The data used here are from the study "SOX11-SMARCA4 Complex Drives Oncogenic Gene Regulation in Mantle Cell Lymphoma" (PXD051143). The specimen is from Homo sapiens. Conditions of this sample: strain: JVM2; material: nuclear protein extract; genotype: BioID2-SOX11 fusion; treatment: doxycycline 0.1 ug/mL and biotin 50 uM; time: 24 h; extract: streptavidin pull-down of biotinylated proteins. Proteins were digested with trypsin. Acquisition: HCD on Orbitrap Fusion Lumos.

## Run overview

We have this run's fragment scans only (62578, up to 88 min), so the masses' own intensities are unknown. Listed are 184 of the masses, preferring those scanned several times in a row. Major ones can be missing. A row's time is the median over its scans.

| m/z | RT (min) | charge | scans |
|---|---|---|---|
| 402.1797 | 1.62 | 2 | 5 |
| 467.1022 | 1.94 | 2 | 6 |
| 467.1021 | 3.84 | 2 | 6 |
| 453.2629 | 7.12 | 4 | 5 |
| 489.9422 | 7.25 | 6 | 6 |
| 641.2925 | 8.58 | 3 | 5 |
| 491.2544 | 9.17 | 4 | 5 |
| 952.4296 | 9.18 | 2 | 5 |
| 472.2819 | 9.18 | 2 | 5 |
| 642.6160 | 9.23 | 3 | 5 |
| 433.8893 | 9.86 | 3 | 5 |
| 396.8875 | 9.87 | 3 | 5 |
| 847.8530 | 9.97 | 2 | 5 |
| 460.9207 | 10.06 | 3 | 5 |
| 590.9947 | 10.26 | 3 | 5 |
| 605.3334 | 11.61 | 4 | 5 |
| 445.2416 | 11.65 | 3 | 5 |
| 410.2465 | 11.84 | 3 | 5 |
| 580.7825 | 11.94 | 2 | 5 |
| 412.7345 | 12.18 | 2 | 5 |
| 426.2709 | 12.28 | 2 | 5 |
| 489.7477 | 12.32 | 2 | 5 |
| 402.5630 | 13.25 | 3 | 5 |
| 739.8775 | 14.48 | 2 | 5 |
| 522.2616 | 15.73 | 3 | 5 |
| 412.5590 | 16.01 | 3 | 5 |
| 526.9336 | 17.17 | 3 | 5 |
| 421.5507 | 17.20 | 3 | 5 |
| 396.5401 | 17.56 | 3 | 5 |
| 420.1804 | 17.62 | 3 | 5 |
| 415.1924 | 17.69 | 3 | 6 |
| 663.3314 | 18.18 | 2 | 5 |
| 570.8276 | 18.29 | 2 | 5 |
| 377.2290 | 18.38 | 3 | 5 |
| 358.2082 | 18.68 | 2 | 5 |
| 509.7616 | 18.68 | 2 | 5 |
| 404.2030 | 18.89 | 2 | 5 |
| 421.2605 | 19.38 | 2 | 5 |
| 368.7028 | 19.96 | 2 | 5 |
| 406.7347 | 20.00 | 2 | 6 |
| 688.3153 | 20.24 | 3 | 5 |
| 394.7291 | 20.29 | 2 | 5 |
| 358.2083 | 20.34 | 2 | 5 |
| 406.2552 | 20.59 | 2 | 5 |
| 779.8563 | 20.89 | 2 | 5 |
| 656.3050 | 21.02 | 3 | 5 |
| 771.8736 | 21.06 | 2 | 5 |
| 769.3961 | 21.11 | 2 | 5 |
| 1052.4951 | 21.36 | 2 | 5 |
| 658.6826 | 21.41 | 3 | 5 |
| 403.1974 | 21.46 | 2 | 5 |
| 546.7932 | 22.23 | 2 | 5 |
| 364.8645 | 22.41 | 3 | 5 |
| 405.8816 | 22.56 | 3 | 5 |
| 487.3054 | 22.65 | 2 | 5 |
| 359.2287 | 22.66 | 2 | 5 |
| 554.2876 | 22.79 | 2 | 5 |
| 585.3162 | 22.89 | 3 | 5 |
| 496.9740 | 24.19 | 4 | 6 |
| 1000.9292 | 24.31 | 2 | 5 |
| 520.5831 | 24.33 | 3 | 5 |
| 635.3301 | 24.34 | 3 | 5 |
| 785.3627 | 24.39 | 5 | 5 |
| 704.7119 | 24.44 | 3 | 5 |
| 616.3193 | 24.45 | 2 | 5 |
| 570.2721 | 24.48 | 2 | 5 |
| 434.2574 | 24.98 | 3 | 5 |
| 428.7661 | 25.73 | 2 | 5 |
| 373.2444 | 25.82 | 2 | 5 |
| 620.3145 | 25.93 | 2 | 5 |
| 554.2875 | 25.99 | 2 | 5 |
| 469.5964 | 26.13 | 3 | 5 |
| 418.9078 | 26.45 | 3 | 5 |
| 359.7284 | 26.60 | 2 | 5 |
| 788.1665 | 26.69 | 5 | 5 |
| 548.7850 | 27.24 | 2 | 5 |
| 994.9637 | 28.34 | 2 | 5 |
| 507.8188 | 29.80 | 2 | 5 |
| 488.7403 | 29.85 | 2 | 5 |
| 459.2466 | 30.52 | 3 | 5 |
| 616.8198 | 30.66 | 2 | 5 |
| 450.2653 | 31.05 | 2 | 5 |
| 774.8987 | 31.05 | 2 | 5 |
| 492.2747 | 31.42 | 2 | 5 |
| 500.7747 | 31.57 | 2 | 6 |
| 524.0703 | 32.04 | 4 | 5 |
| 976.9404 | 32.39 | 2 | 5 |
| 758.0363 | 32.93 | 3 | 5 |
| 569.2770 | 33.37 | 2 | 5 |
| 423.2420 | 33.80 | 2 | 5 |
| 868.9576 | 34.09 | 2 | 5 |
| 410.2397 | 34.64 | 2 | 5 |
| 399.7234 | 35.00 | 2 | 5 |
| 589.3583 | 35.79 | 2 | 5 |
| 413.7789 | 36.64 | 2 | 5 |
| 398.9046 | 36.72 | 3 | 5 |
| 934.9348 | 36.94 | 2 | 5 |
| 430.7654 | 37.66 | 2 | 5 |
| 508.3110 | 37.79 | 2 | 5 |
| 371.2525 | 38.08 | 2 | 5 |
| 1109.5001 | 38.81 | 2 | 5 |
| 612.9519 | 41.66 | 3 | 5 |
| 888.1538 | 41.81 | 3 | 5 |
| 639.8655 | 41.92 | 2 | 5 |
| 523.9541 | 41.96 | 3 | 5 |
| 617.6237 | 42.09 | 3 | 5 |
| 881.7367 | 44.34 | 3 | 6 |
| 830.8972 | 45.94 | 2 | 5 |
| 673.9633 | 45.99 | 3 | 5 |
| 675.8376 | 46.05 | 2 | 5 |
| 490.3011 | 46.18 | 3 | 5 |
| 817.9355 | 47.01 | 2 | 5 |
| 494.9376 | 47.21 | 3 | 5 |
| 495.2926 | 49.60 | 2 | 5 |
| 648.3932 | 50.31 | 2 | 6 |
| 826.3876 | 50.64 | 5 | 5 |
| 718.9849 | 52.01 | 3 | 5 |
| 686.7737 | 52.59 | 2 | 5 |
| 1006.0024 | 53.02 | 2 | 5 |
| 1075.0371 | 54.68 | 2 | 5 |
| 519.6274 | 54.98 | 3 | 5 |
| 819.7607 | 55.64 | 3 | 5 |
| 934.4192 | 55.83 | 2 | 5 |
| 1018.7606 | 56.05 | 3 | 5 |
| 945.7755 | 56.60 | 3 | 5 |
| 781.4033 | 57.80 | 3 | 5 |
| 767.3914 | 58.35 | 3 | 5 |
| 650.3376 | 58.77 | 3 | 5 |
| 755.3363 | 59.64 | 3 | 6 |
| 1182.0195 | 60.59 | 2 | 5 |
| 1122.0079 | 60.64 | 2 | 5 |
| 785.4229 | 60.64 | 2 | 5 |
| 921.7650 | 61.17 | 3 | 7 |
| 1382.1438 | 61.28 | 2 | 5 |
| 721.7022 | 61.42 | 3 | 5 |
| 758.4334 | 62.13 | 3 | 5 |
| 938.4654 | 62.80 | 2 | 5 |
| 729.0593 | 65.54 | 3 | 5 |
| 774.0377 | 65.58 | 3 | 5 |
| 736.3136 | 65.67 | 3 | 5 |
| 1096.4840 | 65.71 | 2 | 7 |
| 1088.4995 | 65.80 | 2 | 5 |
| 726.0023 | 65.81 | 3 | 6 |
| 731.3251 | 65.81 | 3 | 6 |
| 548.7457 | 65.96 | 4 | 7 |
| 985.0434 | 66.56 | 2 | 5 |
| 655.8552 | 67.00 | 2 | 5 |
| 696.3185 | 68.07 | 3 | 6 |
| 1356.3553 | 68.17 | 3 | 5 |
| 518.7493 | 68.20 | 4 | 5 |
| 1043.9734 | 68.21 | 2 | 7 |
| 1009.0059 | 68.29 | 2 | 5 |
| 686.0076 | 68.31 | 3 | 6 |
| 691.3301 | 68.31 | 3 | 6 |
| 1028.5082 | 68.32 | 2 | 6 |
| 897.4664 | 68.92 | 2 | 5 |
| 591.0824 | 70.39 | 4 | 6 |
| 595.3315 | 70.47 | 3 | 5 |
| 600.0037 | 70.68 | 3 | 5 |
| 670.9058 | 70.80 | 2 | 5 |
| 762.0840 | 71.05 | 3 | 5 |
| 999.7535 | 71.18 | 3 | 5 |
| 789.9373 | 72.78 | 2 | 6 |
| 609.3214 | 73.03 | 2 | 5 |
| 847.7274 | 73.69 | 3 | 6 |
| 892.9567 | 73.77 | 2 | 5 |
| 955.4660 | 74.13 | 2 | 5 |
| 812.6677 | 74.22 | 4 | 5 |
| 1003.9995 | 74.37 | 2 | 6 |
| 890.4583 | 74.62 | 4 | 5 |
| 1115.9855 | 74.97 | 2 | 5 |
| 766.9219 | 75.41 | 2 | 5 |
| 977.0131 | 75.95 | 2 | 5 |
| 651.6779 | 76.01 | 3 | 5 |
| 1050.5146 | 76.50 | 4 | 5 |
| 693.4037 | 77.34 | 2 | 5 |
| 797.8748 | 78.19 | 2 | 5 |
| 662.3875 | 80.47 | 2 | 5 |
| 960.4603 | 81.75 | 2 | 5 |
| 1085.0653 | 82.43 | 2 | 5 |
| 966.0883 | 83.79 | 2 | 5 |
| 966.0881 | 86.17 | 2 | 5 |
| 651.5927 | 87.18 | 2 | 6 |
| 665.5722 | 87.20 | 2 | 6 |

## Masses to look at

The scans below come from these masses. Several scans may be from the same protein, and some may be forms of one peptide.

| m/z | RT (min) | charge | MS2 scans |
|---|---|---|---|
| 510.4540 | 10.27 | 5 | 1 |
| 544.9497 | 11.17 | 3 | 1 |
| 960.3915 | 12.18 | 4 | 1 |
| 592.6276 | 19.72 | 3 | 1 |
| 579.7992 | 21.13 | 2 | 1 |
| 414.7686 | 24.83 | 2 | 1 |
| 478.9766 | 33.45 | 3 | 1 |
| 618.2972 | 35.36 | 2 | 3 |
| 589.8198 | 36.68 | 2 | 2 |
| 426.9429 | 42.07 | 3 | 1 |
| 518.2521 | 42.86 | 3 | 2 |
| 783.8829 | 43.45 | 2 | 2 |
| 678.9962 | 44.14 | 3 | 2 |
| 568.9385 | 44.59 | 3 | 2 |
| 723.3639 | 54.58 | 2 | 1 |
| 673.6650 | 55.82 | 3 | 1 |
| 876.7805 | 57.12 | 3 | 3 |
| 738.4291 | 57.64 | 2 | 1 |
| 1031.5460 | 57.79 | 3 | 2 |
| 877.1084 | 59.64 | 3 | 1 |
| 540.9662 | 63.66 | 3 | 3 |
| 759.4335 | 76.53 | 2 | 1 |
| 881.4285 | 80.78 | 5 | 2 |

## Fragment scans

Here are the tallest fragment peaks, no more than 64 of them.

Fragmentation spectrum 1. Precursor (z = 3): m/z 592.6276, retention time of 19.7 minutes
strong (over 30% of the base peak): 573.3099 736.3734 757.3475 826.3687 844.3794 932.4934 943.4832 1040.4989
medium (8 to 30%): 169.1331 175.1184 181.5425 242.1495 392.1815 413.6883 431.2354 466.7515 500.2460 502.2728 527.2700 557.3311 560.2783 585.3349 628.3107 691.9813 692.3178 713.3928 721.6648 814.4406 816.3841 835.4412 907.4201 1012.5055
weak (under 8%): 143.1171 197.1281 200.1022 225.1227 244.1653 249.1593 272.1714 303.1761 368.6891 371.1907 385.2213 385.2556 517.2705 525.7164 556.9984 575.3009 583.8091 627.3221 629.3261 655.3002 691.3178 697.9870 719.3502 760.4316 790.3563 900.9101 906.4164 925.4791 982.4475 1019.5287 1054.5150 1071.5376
Possible sequences: {"RLDDQESPVYAAQQR": 0.99}
Annotation:
ion	m/z
y(1)	175.1184
y(2)	303.1761
y(3)	431.2354
y(4)	502.2728
y(5)	573.3099
y(6)	736.3734
y(6)²⁺	368.6891
y(7)	835.4412
y(8)	932.4934
y(8)²⁺	466.7515
y(9)	1019.5287
b(3)	385.2213
b(4)	500.2460
b(5)	628.3107
b(6)	757.3475
b(7)	844.3794
b(9)	1040.4989
y(6)-NH3	719.3502
b(7)-H2O	826.3687
b(7)-H2O²⁺	413.6883
a(7)	816.3841
a(9)	1012.5055
int PV-CO	169.1331
int PV	197.1281
int AQ	200.1022

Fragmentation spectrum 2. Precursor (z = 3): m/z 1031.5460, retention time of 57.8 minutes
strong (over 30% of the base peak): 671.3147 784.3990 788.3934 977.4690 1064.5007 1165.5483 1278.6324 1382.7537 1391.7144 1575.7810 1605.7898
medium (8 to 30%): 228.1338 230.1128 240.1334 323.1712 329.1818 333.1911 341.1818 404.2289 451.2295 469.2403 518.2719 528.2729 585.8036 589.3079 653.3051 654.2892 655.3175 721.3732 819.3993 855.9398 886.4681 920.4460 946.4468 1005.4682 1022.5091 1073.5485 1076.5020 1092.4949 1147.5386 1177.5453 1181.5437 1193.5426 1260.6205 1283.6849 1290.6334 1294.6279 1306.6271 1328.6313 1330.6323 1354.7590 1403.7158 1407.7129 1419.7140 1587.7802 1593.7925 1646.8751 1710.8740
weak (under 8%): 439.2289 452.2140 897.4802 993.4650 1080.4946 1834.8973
Possible sequences: {"RPQQPNPPSAPLVPGLLDQSNPLSTPM(+15.99)PK": 0.90}
Annotation:
ion	m/z
y(8)	886.4681
y(12)	1330.6323
y(16)	1710.8740
y(16)²⁺	855.9398
b(6)	721.3732
b(10)	1073.5485
b(11)²⁺	585.8036
b(12)	1283.6849
b(13)	1382.7537
y(16)-CH4SO	1646.8751
b(10)-H2O²⁺	528.2729
a(13)	1354.7590

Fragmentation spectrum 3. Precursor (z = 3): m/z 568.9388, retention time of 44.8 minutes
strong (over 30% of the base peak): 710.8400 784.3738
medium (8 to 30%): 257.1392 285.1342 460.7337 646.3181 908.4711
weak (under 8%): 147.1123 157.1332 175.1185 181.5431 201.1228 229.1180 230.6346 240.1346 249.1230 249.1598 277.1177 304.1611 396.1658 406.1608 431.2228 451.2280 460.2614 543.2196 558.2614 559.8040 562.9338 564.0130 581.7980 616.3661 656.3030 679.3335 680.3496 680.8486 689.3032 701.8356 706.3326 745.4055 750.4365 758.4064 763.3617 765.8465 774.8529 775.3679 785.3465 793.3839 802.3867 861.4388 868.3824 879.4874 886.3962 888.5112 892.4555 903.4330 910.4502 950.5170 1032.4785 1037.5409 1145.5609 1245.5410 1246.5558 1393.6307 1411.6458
Possible sequences: {"HFEELETIMDRER": 0.99}
Annotation:
ion	m/z
y(1)	175.1185
y(2)	304.1611
y(3)	460.2614
y(3)²⁺	230.6346
y(5)	706.3326
y(7)²⁺	460.7337
y(9)²⁺	581.7980
y(10)²⁺	646.3181
y(11)²⁺	710.8400
y(12)²⁺	784.3738
b(2)	285.1342
b(4)	543.2196
b(5)	656.3030
b(6)	785.3465
b(7)	886.3962
b(10)	1245.5410
b(12)²⁺	765.8465
y(4)-NH3	558.2614
y(5)-NH3	689.3032
y(6)-NH3	802.3867
y(7)-NH3	903.4330
y(8)-NH3	1032.4785
y(9)-NH3	1145.5609
y(11)-H2O²⁺	701.8356
y(12)-H2O²⁺	775.3679
b(3)-H2O	396.1658
b(7)-H2O	868.3824
a(2)	257.1392
precursor-H2O³⁺	562.9338
int FE-CO	249.1230
int FE	277.1177
int FEE	406.1608

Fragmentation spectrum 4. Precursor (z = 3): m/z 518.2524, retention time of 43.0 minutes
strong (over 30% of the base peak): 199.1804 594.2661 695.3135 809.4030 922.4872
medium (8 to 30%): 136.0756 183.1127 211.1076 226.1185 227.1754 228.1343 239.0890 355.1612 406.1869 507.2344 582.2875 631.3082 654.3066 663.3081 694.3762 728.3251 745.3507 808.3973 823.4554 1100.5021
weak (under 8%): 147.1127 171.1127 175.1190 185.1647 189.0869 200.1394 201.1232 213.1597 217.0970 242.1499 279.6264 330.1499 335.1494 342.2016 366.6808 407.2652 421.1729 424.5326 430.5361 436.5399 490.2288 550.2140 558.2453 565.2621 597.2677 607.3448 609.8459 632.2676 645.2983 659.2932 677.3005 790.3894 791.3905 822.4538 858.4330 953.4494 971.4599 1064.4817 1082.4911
Possible sequences: {"LNPQEYLTSTAC(+57.02)R": 0.99}
Annotation:
ion	m/z
y(1)	175.1190
y(2)	335.1494
y(3)	406.1869
y(4)	507.2344
y(5)	594.2661
y(6)	695.3135
y(7)	808.3973
y(8)	971.4599
y(9)	1100.5021
y(11)²⁺	663.3081
b(2)	228.1343
b(5)	582.2875
b(6)	745.3507
b(7)	858.4330
y(6)-H2O	677.3005
y(7)-H2O	790.3894
y(8)-H2O	953.4494
y(9)-H2O	1082.4911
y(11)-H2O²⁺	654.3066
b(2)-NH3	211.1076
b(5)-NH3	565.2621
b(6)-NH3	728.3251
a(2)	200.1394
int TS	189.0869
int PQ	226.1185
int PQE	355.1612
int QEY	421.1729
int PQEYL	631.3082
immonium Y	136.0756
Another precursor seems to contribute: ILDSAEFIK (2+, m/z 518.29): y(1) 147.1127, b(2) 227.1754, b(3) 342.2016, y(3) 407.2652, y(5) 607.3448, y(6) 694.3762, y(7) 809.4030, y(8) 922.4872

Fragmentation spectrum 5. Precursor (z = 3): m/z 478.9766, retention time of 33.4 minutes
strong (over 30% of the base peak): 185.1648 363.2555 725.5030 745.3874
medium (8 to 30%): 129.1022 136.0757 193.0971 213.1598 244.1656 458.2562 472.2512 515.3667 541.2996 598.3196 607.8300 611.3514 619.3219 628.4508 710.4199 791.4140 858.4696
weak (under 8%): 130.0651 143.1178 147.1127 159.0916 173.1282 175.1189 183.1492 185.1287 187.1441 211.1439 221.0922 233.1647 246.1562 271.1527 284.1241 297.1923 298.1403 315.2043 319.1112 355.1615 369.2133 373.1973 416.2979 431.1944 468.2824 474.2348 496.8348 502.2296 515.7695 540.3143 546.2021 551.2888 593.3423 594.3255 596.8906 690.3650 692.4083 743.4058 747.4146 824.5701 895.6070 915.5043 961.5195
Possible sequences: {"KNPSIAVPIVLKR": 0.99}
Annotation:
ion	m/z
y(1)	175.1189
y(3)	416.2979
y(4)	515.3667
y(5)	628.4508
y(6)	725.5030
y(6)²⁺	363.2555
y(7)	824.5701
y(8)	895.6070
y(11)²⁺	596.8906
b(5)	540.3143
b(6)	611.3514
b(7)	710.4199
b(6)-H2O	593.3423
b(6)-NH3	594.3255
b(7)-H2O	692.4083
int PSIA	369.2133
int PSIAV	468.2824
Another precursor seems to contribute: VLFGPEAPK (2+, m/z 479.27): y(1) 147.1127, b(2) 213.1598, y(2) 244.1656, y(3) 315.2043, y(5) 541.2996, y(6) 598.3196, y(7) 745.3874, y(8) 858.4696

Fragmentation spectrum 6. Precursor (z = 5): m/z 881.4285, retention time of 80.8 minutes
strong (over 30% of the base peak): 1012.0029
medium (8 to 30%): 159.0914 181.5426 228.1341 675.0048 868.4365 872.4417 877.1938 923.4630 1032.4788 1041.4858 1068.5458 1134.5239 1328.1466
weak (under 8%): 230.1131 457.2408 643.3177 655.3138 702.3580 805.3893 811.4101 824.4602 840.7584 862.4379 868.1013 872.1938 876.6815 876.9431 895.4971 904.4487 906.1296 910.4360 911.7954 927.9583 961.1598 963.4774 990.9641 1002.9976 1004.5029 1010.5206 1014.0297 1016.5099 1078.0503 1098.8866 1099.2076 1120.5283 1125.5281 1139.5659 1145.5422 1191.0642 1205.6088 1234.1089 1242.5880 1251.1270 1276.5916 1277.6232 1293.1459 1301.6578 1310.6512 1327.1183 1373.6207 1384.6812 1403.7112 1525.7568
Possible sequences: {"DKQVLLHWGYYPDSYDTWIPASEIEASVEDAPTPEKPR": 0.90}
Annotation:
ion	m/z
y(7)	824.4602
y(8)	895.4971
y(9)	1010.5206
y(10)	1139.5659
y(14)	1525.7568
y(17)²⁺	927.9583
y(18)²⁺	963.4774
y(19)²⁺	1012.0029
y(19)³⁺	675.0048
y(20)²⁺	1068.5458
b(11)	1403.7112
b(11)²⁺	702.3580
b(16)²⁺	990.9641
b(17)²⁺	1041.4858
b(18)²⁺	1134.5239
b(19)²⁺	1191.0642
y(15)-NH3²⁺	811.4101
y(19)-H2O²⁺	1002.9976
b(17)-H2O²⁺	1032.4788
b(18)-H2O²⁺	1125.5281
int QV	228.1341
immonium W	159.0914

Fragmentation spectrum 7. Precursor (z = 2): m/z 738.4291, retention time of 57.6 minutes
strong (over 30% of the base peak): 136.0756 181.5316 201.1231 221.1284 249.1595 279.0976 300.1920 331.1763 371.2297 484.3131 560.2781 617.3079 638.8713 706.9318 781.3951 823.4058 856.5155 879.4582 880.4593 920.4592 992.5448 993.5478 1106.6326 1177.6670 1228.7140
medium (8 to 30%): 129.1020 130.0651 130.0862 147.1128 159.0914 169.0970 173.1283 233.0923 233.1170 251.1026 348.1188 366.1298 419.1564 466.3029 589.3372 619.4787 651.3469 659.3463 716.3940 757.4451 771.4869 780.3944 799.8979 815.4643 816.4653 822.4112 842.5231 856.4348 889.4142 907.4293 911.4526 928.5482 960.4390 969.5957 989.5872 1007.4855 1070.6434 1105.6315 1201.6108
Possible sequences: {"SLVALLVETQM(+15.99)KK": 0.99}
Annotation:
ion	m/z
y(1)	147.1128
y(5)	651.3469
y(6)	780.3944
y(7)	879.4582
y(8)	992.5448
y(9)	1105.6315
b(2)	201.1231
b(3)	300.1920
b(4)	371.2297
b(5)	484.3131
y(1)-H2O	129.1020
y(1)-NH3	130.0862
y(6)-CH4SO	716.3940
y(7)-CH4SO	815.4643
y(8)-CH4SO	928.5482
b(5)-H2O	466.3029
a(2)	173.1283

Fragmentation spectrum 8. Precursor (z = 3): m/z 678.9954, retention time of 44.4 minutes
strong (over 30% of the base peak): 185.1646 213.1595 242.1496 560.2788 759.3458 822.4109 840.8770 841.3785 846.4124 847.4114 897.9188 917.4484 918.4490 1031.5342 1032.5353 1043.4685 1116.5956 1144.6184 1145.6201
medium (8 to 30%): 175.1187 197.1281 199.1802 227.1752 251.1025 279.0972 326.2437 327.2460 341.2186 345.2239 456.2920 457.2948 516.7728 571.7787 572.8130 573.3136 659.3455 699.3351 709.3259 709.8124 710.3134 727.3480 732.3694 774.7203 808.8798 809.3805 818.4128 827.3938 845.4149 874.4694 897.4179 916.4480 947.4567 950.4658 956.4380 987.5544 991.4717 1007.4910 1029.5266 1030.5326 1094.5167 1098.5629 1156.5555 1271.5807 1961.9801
Possible sequences: {"AAVLYVM(+15.99)DLSEQC(+57.02)GHGLR": 0.99}
Annotation:
ion	m/z
y(1)	175.1187
y(3)	345.2239
y(6)	699.3351
y(7)	827.3938
y(8)	956.4380
y(9)	1043.4685
y(10)	1156.5555
y(11)	1271.5807
y(12)²⁺	709.8124
y(13)²⁺	759.3458
y(14)²⁺	840.8770
y(15)²⁺	897.4179
b(3)	242.1496
y(13)-CH4SO²⁺	727.3480
y(14)-CH4SO²⁺	808.8798
y(12)²⁺ 13C	710.3134
y(14)-CH4SO²⁺ 13C	809.3805
y(14)²⁺ 13C	841.3785
y(15)²⁺ 13C	897.9188

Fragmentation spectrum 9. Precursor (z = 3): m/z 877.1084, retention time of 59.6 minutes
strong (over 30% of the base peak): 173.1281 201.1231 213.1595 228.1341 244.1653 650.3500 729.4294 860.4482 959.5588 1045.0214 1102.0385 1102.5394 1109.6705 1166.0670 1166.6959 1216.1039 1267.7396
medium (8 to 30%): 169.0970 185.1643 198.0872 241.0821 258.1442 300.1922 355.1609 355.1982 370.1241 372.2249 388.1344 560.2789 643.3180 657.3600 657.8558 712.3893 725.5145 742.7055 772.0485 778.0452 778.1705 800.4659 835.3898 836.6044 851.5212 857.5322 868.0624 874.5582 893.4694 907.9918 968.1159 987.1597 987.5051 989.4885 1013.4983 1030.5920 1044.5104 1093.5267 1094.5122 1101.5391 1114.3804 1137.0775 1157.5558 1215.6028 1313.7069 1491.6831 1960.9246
Possible sequences: {"SLVQNNC(+57.02)LSRPN(+0.98)IFLC(+57.02)PEIEPK": 0.75, "SLVQNN(+0.98)C(+57.02)LSRPNIFLC(+57.02)PEIEPK": 0.10}
Annotation (best match):
ion	m/z
y(2)	244.1653
y(6)	712.3893
y(16)²⁺	987.5051
y(17)²⁺	1044.5104
y(18)²⁺	1101.5391
b(2)	201.1231
b(3)	300.1922
y(3)-H2O	355.1982
a(2)	173.1281
y(17)²⁺ 13C	1045.0214
y(18)²⁺ 13C	1102.0385
y(18)²⁺ 13C2	1102.5394

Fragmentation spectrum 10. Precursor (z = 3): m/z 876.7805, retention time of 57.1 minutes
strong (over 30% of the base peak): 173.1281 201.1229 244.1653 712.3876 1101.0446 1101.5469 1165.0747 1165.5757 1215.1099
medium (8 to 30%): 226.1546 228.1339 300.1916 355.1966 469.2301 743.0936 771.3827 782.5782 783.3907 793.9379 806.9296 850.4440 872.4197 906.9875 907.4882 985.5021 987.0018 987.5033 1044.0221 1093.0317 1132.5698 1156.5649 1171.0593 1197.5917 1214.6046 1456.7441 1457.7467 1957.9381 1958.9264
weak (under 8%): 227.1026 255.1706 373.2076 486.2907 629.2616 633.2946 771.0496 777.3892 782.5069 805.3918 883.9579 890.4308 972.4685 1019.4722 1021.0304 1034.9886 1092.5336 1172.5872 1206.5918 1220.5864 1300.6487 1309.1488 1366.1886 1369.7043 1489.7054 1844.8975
Possible sequences: {"SLVQNNC(+57.02)LSRPNIFLC(+57.02)PEIEPK": 0.99}
Annotation:
ion	m/z
y(2)	244.1653
y(3)	373.2076
y(4)	486.2907
y(6)	712.3876
y(7)	872.4197
y(8)	985.5021
y(9)	1132.5698
y(12)	1456.7441
y(13)²⁺	806.9296
y(14)²⁺	850.4440
y(15)²⁺	906.9875
y(16)²⁺	987.0018
y(17)²⁺	1044.0221
y(18)²⁺	1101.0446
y(19)²⁺	1165.0747
y(20)²⁺	1214.6046
b(2)	201.1229
b(3)	300.1916
b(10)	1172.5872
y(2)-H2O	226.1546
y(3)-H2O	355.1966
y(18)-NH3²⁺	1092.5336
y(19)-NH3²⁺	1156.5649
a(2)	173.1281
int PE	227.1026
int VQ	228.1339
int PEIE	469.2301
y(15)²⁺ 13C	907.4882
y(16)²⁺ 13C	987.5033
y(18)-NH3²⁺ 13C	1093.0317
y(18)²⁺ 13C	1101.5469
y(19)²⁺ 13C	1165.5757
y(20)²⁺ 13C	1215.1099

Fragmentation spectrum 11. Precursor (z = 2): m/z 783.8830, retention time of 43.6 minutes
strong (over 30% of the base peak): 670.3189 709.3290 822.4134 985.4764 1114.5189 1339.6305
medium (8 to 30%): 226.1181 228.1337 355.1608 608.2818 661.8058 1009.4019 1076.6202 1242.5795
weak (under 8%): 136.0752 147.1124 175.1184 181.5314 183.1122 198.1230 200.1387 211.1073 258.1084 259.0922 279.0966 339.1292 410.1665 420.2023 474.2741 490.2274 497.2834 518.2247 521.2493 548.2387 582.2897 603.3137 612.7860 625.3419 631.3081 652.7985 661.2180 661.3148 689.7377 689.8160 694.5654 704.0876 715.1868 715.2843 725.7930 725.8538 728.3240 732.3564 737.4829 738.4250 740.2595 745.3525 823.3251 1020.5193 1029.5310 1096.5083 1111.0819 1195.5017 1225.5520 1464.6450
Against scan 4, this peptide measures about 14.02 Da heavier. The peaks in common include that scan's b(2), b(5), b(6) and y(1). Moved by the same mass: that scan's y(3) to 420.2023, y(4) to 521.2493, y(5) to 608.2818, y(6) to 709.3290, y(7) to 822.4134.
Possible sequences: {"LNPQEYLTSTAC(+71.04)R": 0.75}
Annotation:
ion	m/z
y(1)	175.1184
y(3)	420.2023
y(4)	521.2493
y(5)	608.2818
y(6)	709.3290
y(7)	822.4134
y(8)	985.4764
y(9)	1114.5189
y(10)	1242.5795
y(11)	1339.6305
y(11)²⁺	670.3189
b(2)	228.1337
b(5)	582.2897
b(6)	745.3525
y(9)-H2O	1096.5083
y(10)-NH3	1225.5520
y(10)-H2O²⁺	612.7860
y(11)-H2O²⁺	661.3148
y(11)-NH3²⁺	661.8058
b(2)-NH3	211.1073
b(6)-NH3	728.3240
a(2)	200.1387
int PQ-CO	198.1230
int PQ	226.1181
int QE	258.1084
int PQE	355.1608
int PQEY	518.2247
int PQEYL	631.3081
int PQEYLT	732.3564
immonium Y	136.0752

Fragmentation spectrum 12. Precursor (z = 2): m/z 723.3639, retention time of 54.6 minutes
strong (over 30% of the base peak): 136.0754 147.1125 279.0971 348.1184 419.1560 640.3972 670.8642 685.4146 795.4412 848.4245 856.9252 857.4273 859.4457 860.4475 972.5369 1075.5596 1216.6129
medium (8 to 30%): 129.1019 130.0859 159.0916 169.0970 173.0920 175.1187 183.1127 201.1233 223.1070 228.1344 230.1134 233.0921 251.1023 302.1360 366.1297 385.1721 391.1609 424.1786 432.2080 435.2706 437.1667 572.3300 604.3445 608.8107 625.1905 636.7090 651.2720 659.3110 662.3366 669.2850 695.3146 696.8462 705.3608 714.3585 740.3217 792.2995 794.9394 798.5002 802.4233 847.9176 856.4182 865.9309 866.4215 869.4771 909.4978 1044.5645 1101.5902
Possible sequences: {"TQDEC(+71.04)ILHFLR": 0.90}
Annotation:
ion	m/z
y(1)	175.1187
y(3)	435.2706
y(4)	572.3300
y(5)	685.4146
y(6)	798.5002
y(7)	972.5369
y(8)	1101.5902
y(9)	1216.6129
y(9)²⁺	608.8107
b(2)	230.1134
precursor-H2O²⁺	714.3585

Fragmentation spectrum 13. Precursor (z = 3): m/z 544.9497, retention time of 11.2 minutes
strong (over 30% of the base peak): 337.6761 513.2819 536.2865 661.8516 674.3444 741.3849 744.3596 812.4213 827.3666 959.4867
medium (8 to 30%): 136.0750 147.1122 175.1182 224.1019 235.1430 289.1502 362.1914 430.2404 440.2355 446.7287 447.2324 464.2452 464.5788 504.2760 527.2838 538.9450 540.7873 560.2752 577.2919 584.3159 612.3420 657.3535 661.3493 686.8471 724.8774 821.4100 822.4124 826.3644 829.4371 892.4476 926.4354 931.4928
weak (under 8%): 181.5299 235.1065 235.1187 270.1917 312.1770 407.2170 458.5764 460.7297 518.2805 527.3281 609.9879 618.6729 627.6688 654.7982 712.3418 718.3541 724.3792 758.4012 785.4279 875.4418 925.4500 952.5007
Possible sequences: {"RIPGSTEAFPHQHR": 0.99}
Annotation:
ion	m/z
y(1)	175.1182
y(2)	312.1770
y(3)	440.2355
y(4)	577.2919
y(4)²⁺	289.1502
y(5)	674.3444
y(5)²⁺	337.6761
y(6)	821.4100
y(7)	892.4476
y(7)²⁺	446.7287
b(2)	270.1917
b(6)	612.3420
b(7)	741.3849
b(8)	812.4213
b(9)	959.4867
b(7)-H2O²⁺	362.1914
a(9)	931.4928
precursor-H2O³⁺	538.9450

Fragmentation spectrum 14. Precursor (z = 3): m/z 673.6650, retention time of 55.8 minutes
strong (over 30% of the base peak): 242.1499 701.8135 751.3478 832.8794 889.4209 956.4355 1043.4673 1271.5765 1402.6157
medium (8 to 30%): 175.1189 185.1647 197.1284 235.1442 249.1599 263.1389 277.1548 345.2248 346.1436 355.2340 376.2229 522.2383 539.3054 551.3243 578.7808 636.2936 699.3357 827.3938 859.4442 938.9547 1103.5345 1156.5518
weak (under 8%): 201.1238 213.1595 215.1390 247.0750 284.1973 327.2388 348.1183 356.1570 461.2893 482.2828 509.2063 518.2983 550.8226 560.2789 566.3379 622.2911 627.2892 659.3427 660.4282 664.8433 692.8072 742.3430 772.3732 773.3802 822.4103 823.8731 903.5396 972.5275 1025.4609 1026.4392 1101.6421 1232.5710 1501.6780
Against scan 8, this peptide measures about 15.99 Da lighter. The peaks in common include scan 8's y(1), y(3), y(6), y(7), y(8), y(9), y(10) and y(11). Shifted by that mass, divided by the ion's charge: that scan's y(12)²⁺ to 701.8135, y(13)²⁺ to 751.3478, y(14)²⁺ to 832.8794, y(15)²⁺ to 889.4209.
Possible sequences: {"AAVLYVMDLSEQC(+57.02)GHGLR": 0.99}
Annotation:
ion	m/z
y(1)	175.1189
y(3)	345.2248
y(4)	482.2828
y(5)	539.3054
y(6)	699.3357
y(7)	827.3938
y(8)	956.4355
y(9)	1043.4673
y(9)²⁺	522.2383
y(10)	1156.5518
y(10)²⁺	578.7808
y(11)	1271.5765
y(11)²⁺	636.2936
y(12)	1402.6157
y(12)²⁺	701.8135
y(13)	1501.6780
y(13)²⁺	751.3478
y(14)²⁺	832.8794
y(15)²⁺	889.4209
y(16)²⁺	938.9547
b(3)	242.1499
b(4)	355.2340
b(5)	518.2983
y(9)-H2O	1025.4609
y(9)-NH3	1026.4392
y(11)-H2O²⁺	627.2892
y(12)-H2O²⁺	692.8072
y(13)-H2O²⁺	742.3430
y(14)-H2O²⁺	823.8731
a(4)	327.2388
int VL-CO	185.1647
int LS	201.1238
int VL	213.1595
int YV-CO	235.1442
int MD	247.0750
int LY-CO	249.1599
int YV	263.1389
int LY	277.1548
int AVL	284.1973
int VMD	346.1436
int VLY	376.2229
int YVMD	509.2063

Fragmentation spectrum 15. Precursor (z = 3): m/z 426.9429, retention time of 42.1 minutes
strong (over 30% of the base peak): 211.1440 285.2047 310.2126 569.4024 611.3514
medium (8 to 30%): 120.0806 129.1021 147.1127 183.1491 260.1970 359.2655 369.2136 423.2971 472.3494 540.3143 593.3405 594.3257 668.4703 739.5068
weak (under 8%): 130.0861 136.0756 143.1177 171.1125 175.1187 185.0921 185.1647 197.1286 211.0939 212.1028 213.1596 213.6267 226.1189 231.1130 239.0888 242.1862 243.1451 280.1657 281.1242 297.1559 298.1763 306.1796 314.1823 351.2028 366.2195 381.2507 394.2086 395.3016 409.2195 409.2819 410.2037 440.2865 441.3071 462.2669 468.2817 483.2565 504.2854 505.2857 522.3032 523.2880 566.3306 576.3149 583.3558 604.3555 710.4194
Relative to scan 5, this peptide measures about 156.10 Da lighter. Recurring here: scan 5's b(5), b(6) and b(7). Shifted by that mass, divided by the ion's charge: that scan's y(3) to 260.1970 (y(2) here), y(4) to 359.2655 (y(3) here), y(5) to 472.3494 (y(4) here), y(6) to 569.4024 (y(5) here), y(6)²⁺ to 285.2047 (y(5)²⁺ here).
Possible sequences: {"KNPSIAVPIVLK": 0.99}
Annotation:
ion	m/z
y(1)	147.1127
y(2)	260.1970
y(3)	359.2655
y(4)	472.3494
y(5)	569.4024
y(5)²⁺	285.2047
y(6)	668.4703
y(7)	739.5068
b(2)	243.1451
b(5)	540.3143
b(6)	611.3514
b(6)²⁺	306.1796
b(7)	710.4194
y(1)-H2O	129.1021
y(1)-NH3	130.0861
y(2)-H2O	242.1862
b(2)-NH3	226.1189
b(4)-H2O	409.2195
b(4)-NH3	410.2037
b(5)-H2O	522.3032
b(5)-NH3	523.2880
b(6)-H2O	593.3405
b(6)-NH3	594.3257
a(6)	583.3558
int AV-CO	143.1177
int AV	171.1125
int PI-CO	183.1491
int PS	185.0921
int IV-CO	185.1647
int VP	197.1286
int PI	211.1440
int NP	212.1028
int IV	213.1596
int PSI-H2O	280.1657
int PSI	298.1763
int VPI	310.2126
int PSIA	369.2136
int IAVP	381.2507
int VPIV	409.2819
int PIVL	423.2971
int PSIAV	468.2817

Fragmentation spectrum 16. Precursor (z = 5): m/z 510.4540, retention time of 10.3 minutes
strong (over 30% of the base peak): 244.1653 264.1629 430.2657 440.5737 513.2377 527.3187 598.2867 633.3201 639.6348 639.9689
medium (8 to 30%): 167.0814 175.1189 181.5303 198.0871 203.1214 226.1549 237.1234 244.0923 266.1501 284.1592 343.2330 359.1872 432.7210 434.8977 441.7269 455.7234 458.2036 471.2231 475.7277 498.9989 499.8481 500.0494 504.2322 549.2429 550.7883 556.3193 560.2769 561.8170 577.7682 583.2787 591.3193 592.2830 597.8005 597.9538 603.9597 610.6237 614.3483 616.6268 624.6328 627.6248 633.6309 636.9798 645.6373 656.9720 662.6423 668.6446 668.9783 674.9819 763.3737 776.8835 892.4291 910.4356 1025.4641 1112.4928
Possible sequences: {"EGHDKPVFN(+0.98)GAGKPHSSTSSPSVPK": 0.90}
Annotation:
ion	m/z
y(2)	244.1653
y(3)	343.2330
y(4)	430.2657
y(5)	527.3187
y(5)²⁺	264.1629
y(6)	614.3483
b(7)	763.3737
b(8)	910.4356
b(8)²⁺	455.7234
b(9)	1025.4641
b(9)²⁺	513.2377
b(18)³⁺	616.6268
b(19)³⁺	645.6373
y(2)-H2O	226.1549
b(5)-H2O	549.2429
b(8)-H2O	892.4291
b(9)-H2O²⁺	504.2322
int N(+0.98)GA	244.0923
int PSV-H2O	266.1501
int PSV	284.1592

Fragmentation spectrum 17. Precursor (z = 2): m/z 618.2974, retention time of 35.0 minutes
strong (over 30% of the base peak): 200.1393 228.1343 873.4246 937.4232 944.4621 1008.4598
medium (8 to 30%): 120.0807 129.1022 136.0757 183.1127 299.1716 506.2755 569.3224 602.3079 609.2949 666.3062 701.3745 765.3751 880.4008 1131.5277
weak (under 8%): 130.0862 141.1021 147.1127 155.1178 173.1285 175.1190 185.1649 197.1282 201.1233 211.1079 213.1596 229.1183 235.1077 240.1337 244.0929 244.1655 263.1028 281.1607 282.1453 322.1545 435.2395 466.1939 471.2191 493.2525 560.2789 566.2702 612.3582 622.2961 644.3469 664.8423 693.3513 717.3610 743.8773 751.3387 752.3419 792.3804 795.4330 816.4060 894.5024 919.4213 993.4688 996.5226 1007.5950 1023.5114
Possible sequences: {"NLAGDVC(+57.02)AIM(+15.99)R": 0.99}
Annotation:
ion	m/z
y(1)	175.1190
y(2)	322.1545
y(3)	435.2395
y(4)	506.2755
y(5)	666.3062
y(6)	765.3751
y(7)	880.4008
y(8)	937.4232
y(9)	1008.4598
b(2)	228.1343
b(3)	299.1716
b(5)	471.2191
y(5)-CH4SO	602.3079
y(6)-CH4SO	701.3745
y(7)-CH4SO	816.4060
y(8)-CH4SO	873.4246
y(8)-H2O	919.4213
y(9)-CH4SO	944.4621
b(2)-NH3	211.1079
b(3)-H2O	281.1607
b(3)-NH3	282.1453
a(2)	200.1393
precursor-H2O²⁺	609.2949
int AGD	244.0929

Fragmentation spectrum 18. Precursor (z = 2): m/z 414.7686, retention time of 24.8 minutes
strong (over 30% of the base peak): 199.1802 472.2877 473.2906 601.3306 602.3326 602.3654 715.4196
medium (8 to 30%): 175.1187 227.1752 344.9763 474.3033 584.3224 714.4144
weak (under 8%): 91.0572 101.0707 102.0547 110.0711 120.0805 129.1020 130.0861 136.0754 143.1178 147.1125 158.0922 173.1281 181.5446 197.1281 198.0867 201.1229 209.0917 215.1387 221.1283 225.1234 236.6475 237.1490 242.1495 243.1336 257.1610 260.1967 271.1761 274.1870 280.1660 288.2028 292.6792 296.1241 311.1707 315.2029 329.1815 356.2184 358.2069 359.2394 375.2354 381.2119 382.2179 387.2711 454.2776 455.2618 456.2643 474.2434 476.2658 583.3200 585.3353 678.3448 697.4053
Possible sequences: {"LIQSIVR": 0.95}
Annotation:
ion	m/z
y(1)	175.1187
y(2)	274.1870
y(3)	387.2711
y(4)	474.3033
y(5)	602.3654
b(2)	227.1752
y(1)-NH3	158.0922
y(2)-NH3	257.1610
y(5)-NH3	585.3353
y(5)-H2O²⁺	292.6792
a(2)	199.1802
int IQS-H2O	311.1707
int IQS	329.1815
immonium Q	101.0707

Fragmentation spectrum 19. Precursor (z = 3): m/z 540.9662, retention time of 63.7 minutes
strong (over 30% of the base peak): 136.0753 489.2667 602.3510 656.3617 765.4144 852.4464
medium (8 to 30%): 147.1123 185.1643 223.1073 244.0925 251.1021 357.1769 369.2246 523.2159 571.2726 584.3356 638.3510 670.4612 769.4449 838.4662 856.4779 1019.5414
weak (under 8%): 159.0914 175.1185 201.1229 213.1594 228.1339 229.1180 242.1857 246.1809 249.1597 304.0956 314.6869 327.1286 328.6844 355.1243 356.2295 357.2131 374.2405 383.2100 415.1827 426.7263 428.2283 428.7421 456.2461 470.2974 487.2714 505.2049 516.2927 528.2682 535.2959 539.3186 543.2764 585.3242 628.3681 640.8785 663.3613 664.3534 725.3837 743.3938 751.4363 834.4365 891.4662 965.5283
Possible sequences: {"LKVEDALSYLDQVK": 0.99}
Annotation:
ion	m/z
y(1)	147.1123
y(2)	246.1809
y(3)	374.2405
y(4)	489.2667
y(5)	602.3510
y(6)	765.4144
y(6)²⁺	383.2100
y(7)	852.4464
y(7)²⁺	426.7263
y(8)	965.5283
b(2)	242.1857
b(4)	470.2974
b(5)	585.3242
b(6)	656.3617
b(6)²⁺	328.6844
b(7)	769.4449
b(8)	856.4779
b(8)²⁺	428.7421
b(9)	1019.5414
y(3)-H2O	356.2295
y(3)-NH3	357.2131
y(5)-H2O	584.3356
y(7)-H2O	834.4365
b(6)-H2O	638.3510
b(7)-H2O	751.4363
b(8)-H2O	838.4662
a(6)	628.3681
precursor-NH3³⁺	535.2959
int LS	201.1229
int SY-CO	223.1073
int QV	228.1339
int VE	229.1180
int DQ	244.0925
int SY	251.1021
int LDQ	357.1769
int VEDA	415.1827
int LDQV	456.2461
immonium Y	136.0753

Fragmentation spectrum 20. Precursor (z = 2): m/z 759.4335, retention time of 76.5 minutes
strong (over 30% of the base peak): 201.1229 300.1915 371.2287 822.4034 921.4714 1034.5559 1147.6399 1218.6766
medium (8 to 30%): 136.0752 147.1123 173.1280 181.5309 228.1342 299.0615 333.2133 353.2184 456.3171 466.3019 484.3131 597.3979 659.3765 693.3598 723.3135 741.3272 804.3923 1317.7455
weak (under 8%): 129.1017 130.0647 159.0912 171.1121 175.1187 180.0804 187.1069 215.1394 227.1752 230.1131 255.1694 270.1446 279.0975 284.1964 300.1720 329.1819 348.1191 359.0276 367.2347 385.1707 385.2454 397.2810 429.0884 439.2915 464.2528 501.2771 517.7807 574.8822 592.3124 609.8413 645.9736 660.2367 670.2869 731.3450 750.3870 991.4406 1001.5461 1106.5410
Relative to scan 7, the neutral mass is about 42.01 Da heavier. Shared peaks include scan 7's b(2), b(3), b(4), b(5) and y(1). Shifted by that mass: scan 7's y(5) to 693.3598, y(6) to 822.4034, y(7) to 921.4714, y(8) to 1034.5559, y(9) to 1147.6399.
Possible sequences: {"SLVALLVETQMK(+58.01)K": 0.75}
Annotation:
ion	m/z
y(1)	147.1123
y(2)	333.2133
y(3)	464.2528
y(4)	592.3124
y(5)	693.3598
y(6)	822.4034
y(7)	921.4714
y(8)	1034.5559
y(8)²⁺	517.7807
y(9)	1147.6399
y(10)	1218.6766
y(10)²⁺	609.8413
y(11)	1317.7455
y(11)²⁺	659.3765
b(2)	201.1229
b(3)	300.1915
b(4)	371.2287
b(5)	484.3131
b(6)	597.3979
y(1)-H2O	129.1017
y(6)-H2O	804.3923
b(4)-H2O	353.2184
b(5)-H2O	466.3019
a(2)	173.1280
a(5)	456.3171
int VA	171.1121
int LL	227.1752
int TQ	230.1131
int LVA	284.1964
int LVAL	397.2810

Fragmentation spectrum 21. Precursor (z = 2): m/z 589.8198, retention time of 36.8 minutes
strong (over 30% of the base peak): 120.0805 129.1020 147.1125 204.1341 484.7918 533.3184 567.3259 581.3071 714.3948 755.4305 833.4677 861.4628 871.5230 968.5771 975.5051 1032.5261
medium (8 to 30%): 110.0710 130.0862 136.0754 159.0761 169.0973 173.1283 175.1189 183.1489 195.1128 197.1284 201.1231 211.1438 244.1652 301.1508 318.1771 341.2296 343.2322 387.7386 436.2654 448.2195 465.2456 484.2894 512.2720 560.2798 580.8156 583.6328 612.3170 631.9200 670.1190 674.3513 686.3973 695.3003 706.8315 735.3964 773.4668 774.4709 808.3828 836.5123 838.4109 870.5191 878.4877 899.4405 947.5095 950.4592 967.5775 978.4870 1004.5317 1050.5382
Possible sequences: {"RALPEFFNGK": 0.99}
Annotation:
ion	m/z
y(1)	147.1125
y(2)	204.1341
y(3)	318.1771
y(4)	465.2456
y(5)	612.3170
y(7)	838.4109
b(3)	341.2296
b(5)	567.3259
b(6)	714.3948
b(7)	861.4628
b(8)	975.5051
b(9)	1032.5261
y(1)-H2O	129.1020
y(1)-NH3	130.0862
y(3)-NH3	301.1508
y(4)-NH3	448.2195
a(6)	686.3973
a(7)	833.4677
a(8)	947.5095
a(9)	1004.5317
precursor-H2O²⁺	580.8156
precursor-NH3²⁺	581.3071
int LP-CO	183.1489
int LP	211.1438
immonium F	120.0805

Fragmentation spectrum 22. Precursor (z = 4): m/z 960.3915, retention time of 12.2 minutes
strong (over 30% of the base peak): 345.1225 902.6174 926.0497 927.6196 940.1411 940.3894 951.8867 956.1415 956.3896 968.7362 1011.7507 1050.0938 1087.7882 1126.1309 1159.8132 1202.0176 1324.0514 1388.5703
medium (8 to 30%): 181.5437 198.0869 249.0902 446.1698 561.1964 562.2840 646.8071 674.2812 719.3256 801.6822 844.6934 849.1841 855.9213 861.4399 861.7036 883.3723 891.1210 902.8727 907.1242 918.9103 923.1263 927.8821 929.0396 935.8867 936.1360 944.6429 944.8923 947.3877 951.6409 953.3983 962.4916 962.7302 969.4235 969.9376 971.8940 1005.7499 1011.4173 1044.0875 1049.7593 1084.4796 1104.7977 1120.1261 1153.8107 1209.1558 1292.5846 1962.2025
Possible sequences: {"GGTM(+15.99)TDLDEQEDESM(+15.99)ETTGKDEDENSTGNKGEQTK": 0.90}
Annotation:
ion	m/z
y(5)	562.2840
y(8)	861.4399
y(9)	962.4916
y(12)²⁺	646.8071
y(17)²⁺	918.9103
y(20)²⁺	1084.4796
y(27)³⁺	1011.4173
y(28)³⁺	1049.7593
b(3)-H2O	198.0869
b(4)-H2O	345.1225
b(5)-H2O	446.1698
b(6)-H2O	561.1964
b(7)-H2O	674.2812
precursor-NH3⁴⁺	956.1415
precursor-NH3⁴⁺ 13C	956.3896
y(27)³⁺ 13C	1011.7507
y(28)³⁺ 13C	1050.0938

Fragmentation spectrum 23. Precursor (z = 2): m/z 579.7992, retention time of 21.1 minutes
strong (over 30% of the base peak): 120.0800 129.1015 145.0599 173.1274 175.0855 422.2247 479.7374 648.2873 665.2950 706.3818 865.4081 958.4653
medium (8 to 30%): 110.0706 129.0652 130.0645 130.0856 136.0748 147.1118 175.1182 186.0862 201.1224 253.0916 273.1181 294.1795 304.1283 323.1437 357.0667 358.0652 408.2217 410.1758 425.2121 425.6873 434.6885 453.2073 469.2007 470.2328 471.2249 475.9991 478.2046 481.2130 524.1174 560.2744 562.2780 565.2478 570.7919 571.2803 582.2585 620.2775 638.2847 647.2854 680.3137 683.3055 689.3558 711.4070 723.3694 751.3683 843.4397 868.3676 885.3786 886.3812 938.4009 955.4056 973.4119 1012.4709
Possible sequences: {"SLDHQGINFK": 0.95}
Annotation:
ion	m/z
y(1)	147.1118
y(2)	294.1795
y(3)	408.2217
y(6)	706.3818
y(7)	843.4397
y(7)²⁺	422.2247
y(8)	958.4653
y(8)²⁺	479.7374
b(2)	201.1224
b(4)	453.2073
b(6)	638.2847
b(7)	751.3683
b(8)	865.4081
b(9)	1012.4709
y(1)-H2O	129.1015
y(1)-NH3	130.0856
y(6)-NH3	689.3558
y(8)-NH3²⁺	471.2249
b(6)-H2O	620.2775
a(2)	173.1274
a(4)	425.2121
a(7)	723.3694
precursor-H2O²⁺	570.7919
precursor-NH3²⁺	571.2803
int QG	186.0862
int DH	253.0916
int HQG	323.1437
immonium H	110.0706
immonium F	120.0800

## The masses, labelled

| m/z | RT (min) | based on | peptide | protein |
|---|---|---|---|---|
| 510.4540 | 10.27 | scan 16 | EGHDKPVFN(+0.98)GAGKPHSSTSSPSVPK | SPTY2D1 |
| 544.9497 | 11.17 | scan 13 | RIPGSTEAFPHQHR | SIN3A |
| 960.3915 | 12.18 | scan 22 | GGTM(+15.99)TDLDEQEDESM(+15.99)ETTGKDEDENSTGNKGEQTK | SMARCC2 |
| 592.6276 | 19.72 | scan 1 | RLDDQESPVYAAQQR | SIN3A |
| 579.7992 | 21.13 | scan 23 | SLDHQGINFK | SIN3A |
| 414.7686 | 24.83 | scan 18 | LIQSIVR | SIN3A |
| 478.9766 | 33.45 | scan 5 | KNPSIAVPIVLKR | SIN3A |
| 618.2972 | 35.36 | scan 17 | NLAGDVC(+57.02)AIM(+15.99)R | SMARCC2 |
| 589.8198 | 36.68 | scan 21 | RALPEFFNGK | SMARCC2 (or a close relative) |
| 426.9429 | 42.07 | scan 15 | KNPSIAVPIVLK | SIN3A |
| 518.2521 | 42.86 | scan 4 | LNPQEYLTSTAC(+57.02)R | SMARCC2 (or a close relative) |
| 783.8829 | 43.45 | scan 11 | LNPQEYLTSTAC(+71.04)R (uncertain) | SMARCC2 (or a close relative), if the peptide is right |
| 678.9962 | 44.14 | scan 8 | AAVLYVM(+15.99)DLSEQC(+57.02)GHGLR | GTPBP4 |
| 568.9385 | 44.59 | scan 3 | HFEELETIMDRER | SMARCC2 |
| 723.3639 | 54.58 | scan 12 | TQDEC(+71.04)ILHFLR | SMARCC2 (or a close relative) |
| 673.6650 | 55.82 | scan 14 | AAVLYVMDLSEQC(+57.02)GHGLR | GTPBP4 |
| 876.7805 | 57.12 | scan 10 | SLVQNNC(+57.02)LSRPNIFLC(+57.02)PEIEPK | SMARCC2 |
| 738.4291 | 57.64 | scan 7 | SLVALLVETQM(+15.99)KK | SMARCC2 (or a close relative) |
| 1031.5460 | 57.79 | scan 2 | RPQQPNPPSAPLVPGLLDQSNPLSTPM(+15.99)PK | GTF3C2 |
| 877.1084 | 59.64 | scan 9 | SLVQNNC(+57.02)LSRPN(+0.98)IFLC(+57.02)PEIEPK (uncertain) | SMARCC2, if the peptide is right |
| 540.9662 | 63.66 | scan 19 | LKVEDALSYLDQVK | SIN3A |
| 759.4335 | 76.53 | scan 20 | SLVALLVETQMK(+58.01)K (uncertain) | SMARCC2 (or a close relative), if the peptide is right |
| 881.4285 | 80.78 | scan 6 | DKQVLLHWGYYPDSYDTWIPASEIEASVEDAPTPEKPR | SMARCC2 |

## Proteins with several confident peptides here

- Scans 1, 5, 13, 15, 18, 19 and 23: 7 peptides of Paired amphipathic helix protein Sin3a (SIN3A, Q96ST3). These scans cover residues 4-32, 121-134, 686-698, 728-737 and 1000-1006 of its 1273 residues.
- Scans 3, 4, 6, 7, 10, 12, 17, 21 and 22: 9 peptides of SWI/SNF complex subunit SMARCC2 (SMARCC2, Q8TAQ2). These scans cover residues 130-151, 198-235, 374-408, 444-453, 475-487, 489-499, 631-641, 886-898 and 905-917 of its 1214 residues. 4 of the peptides could also come from a close relative. Scans 9, 11 and 20 may belong here too.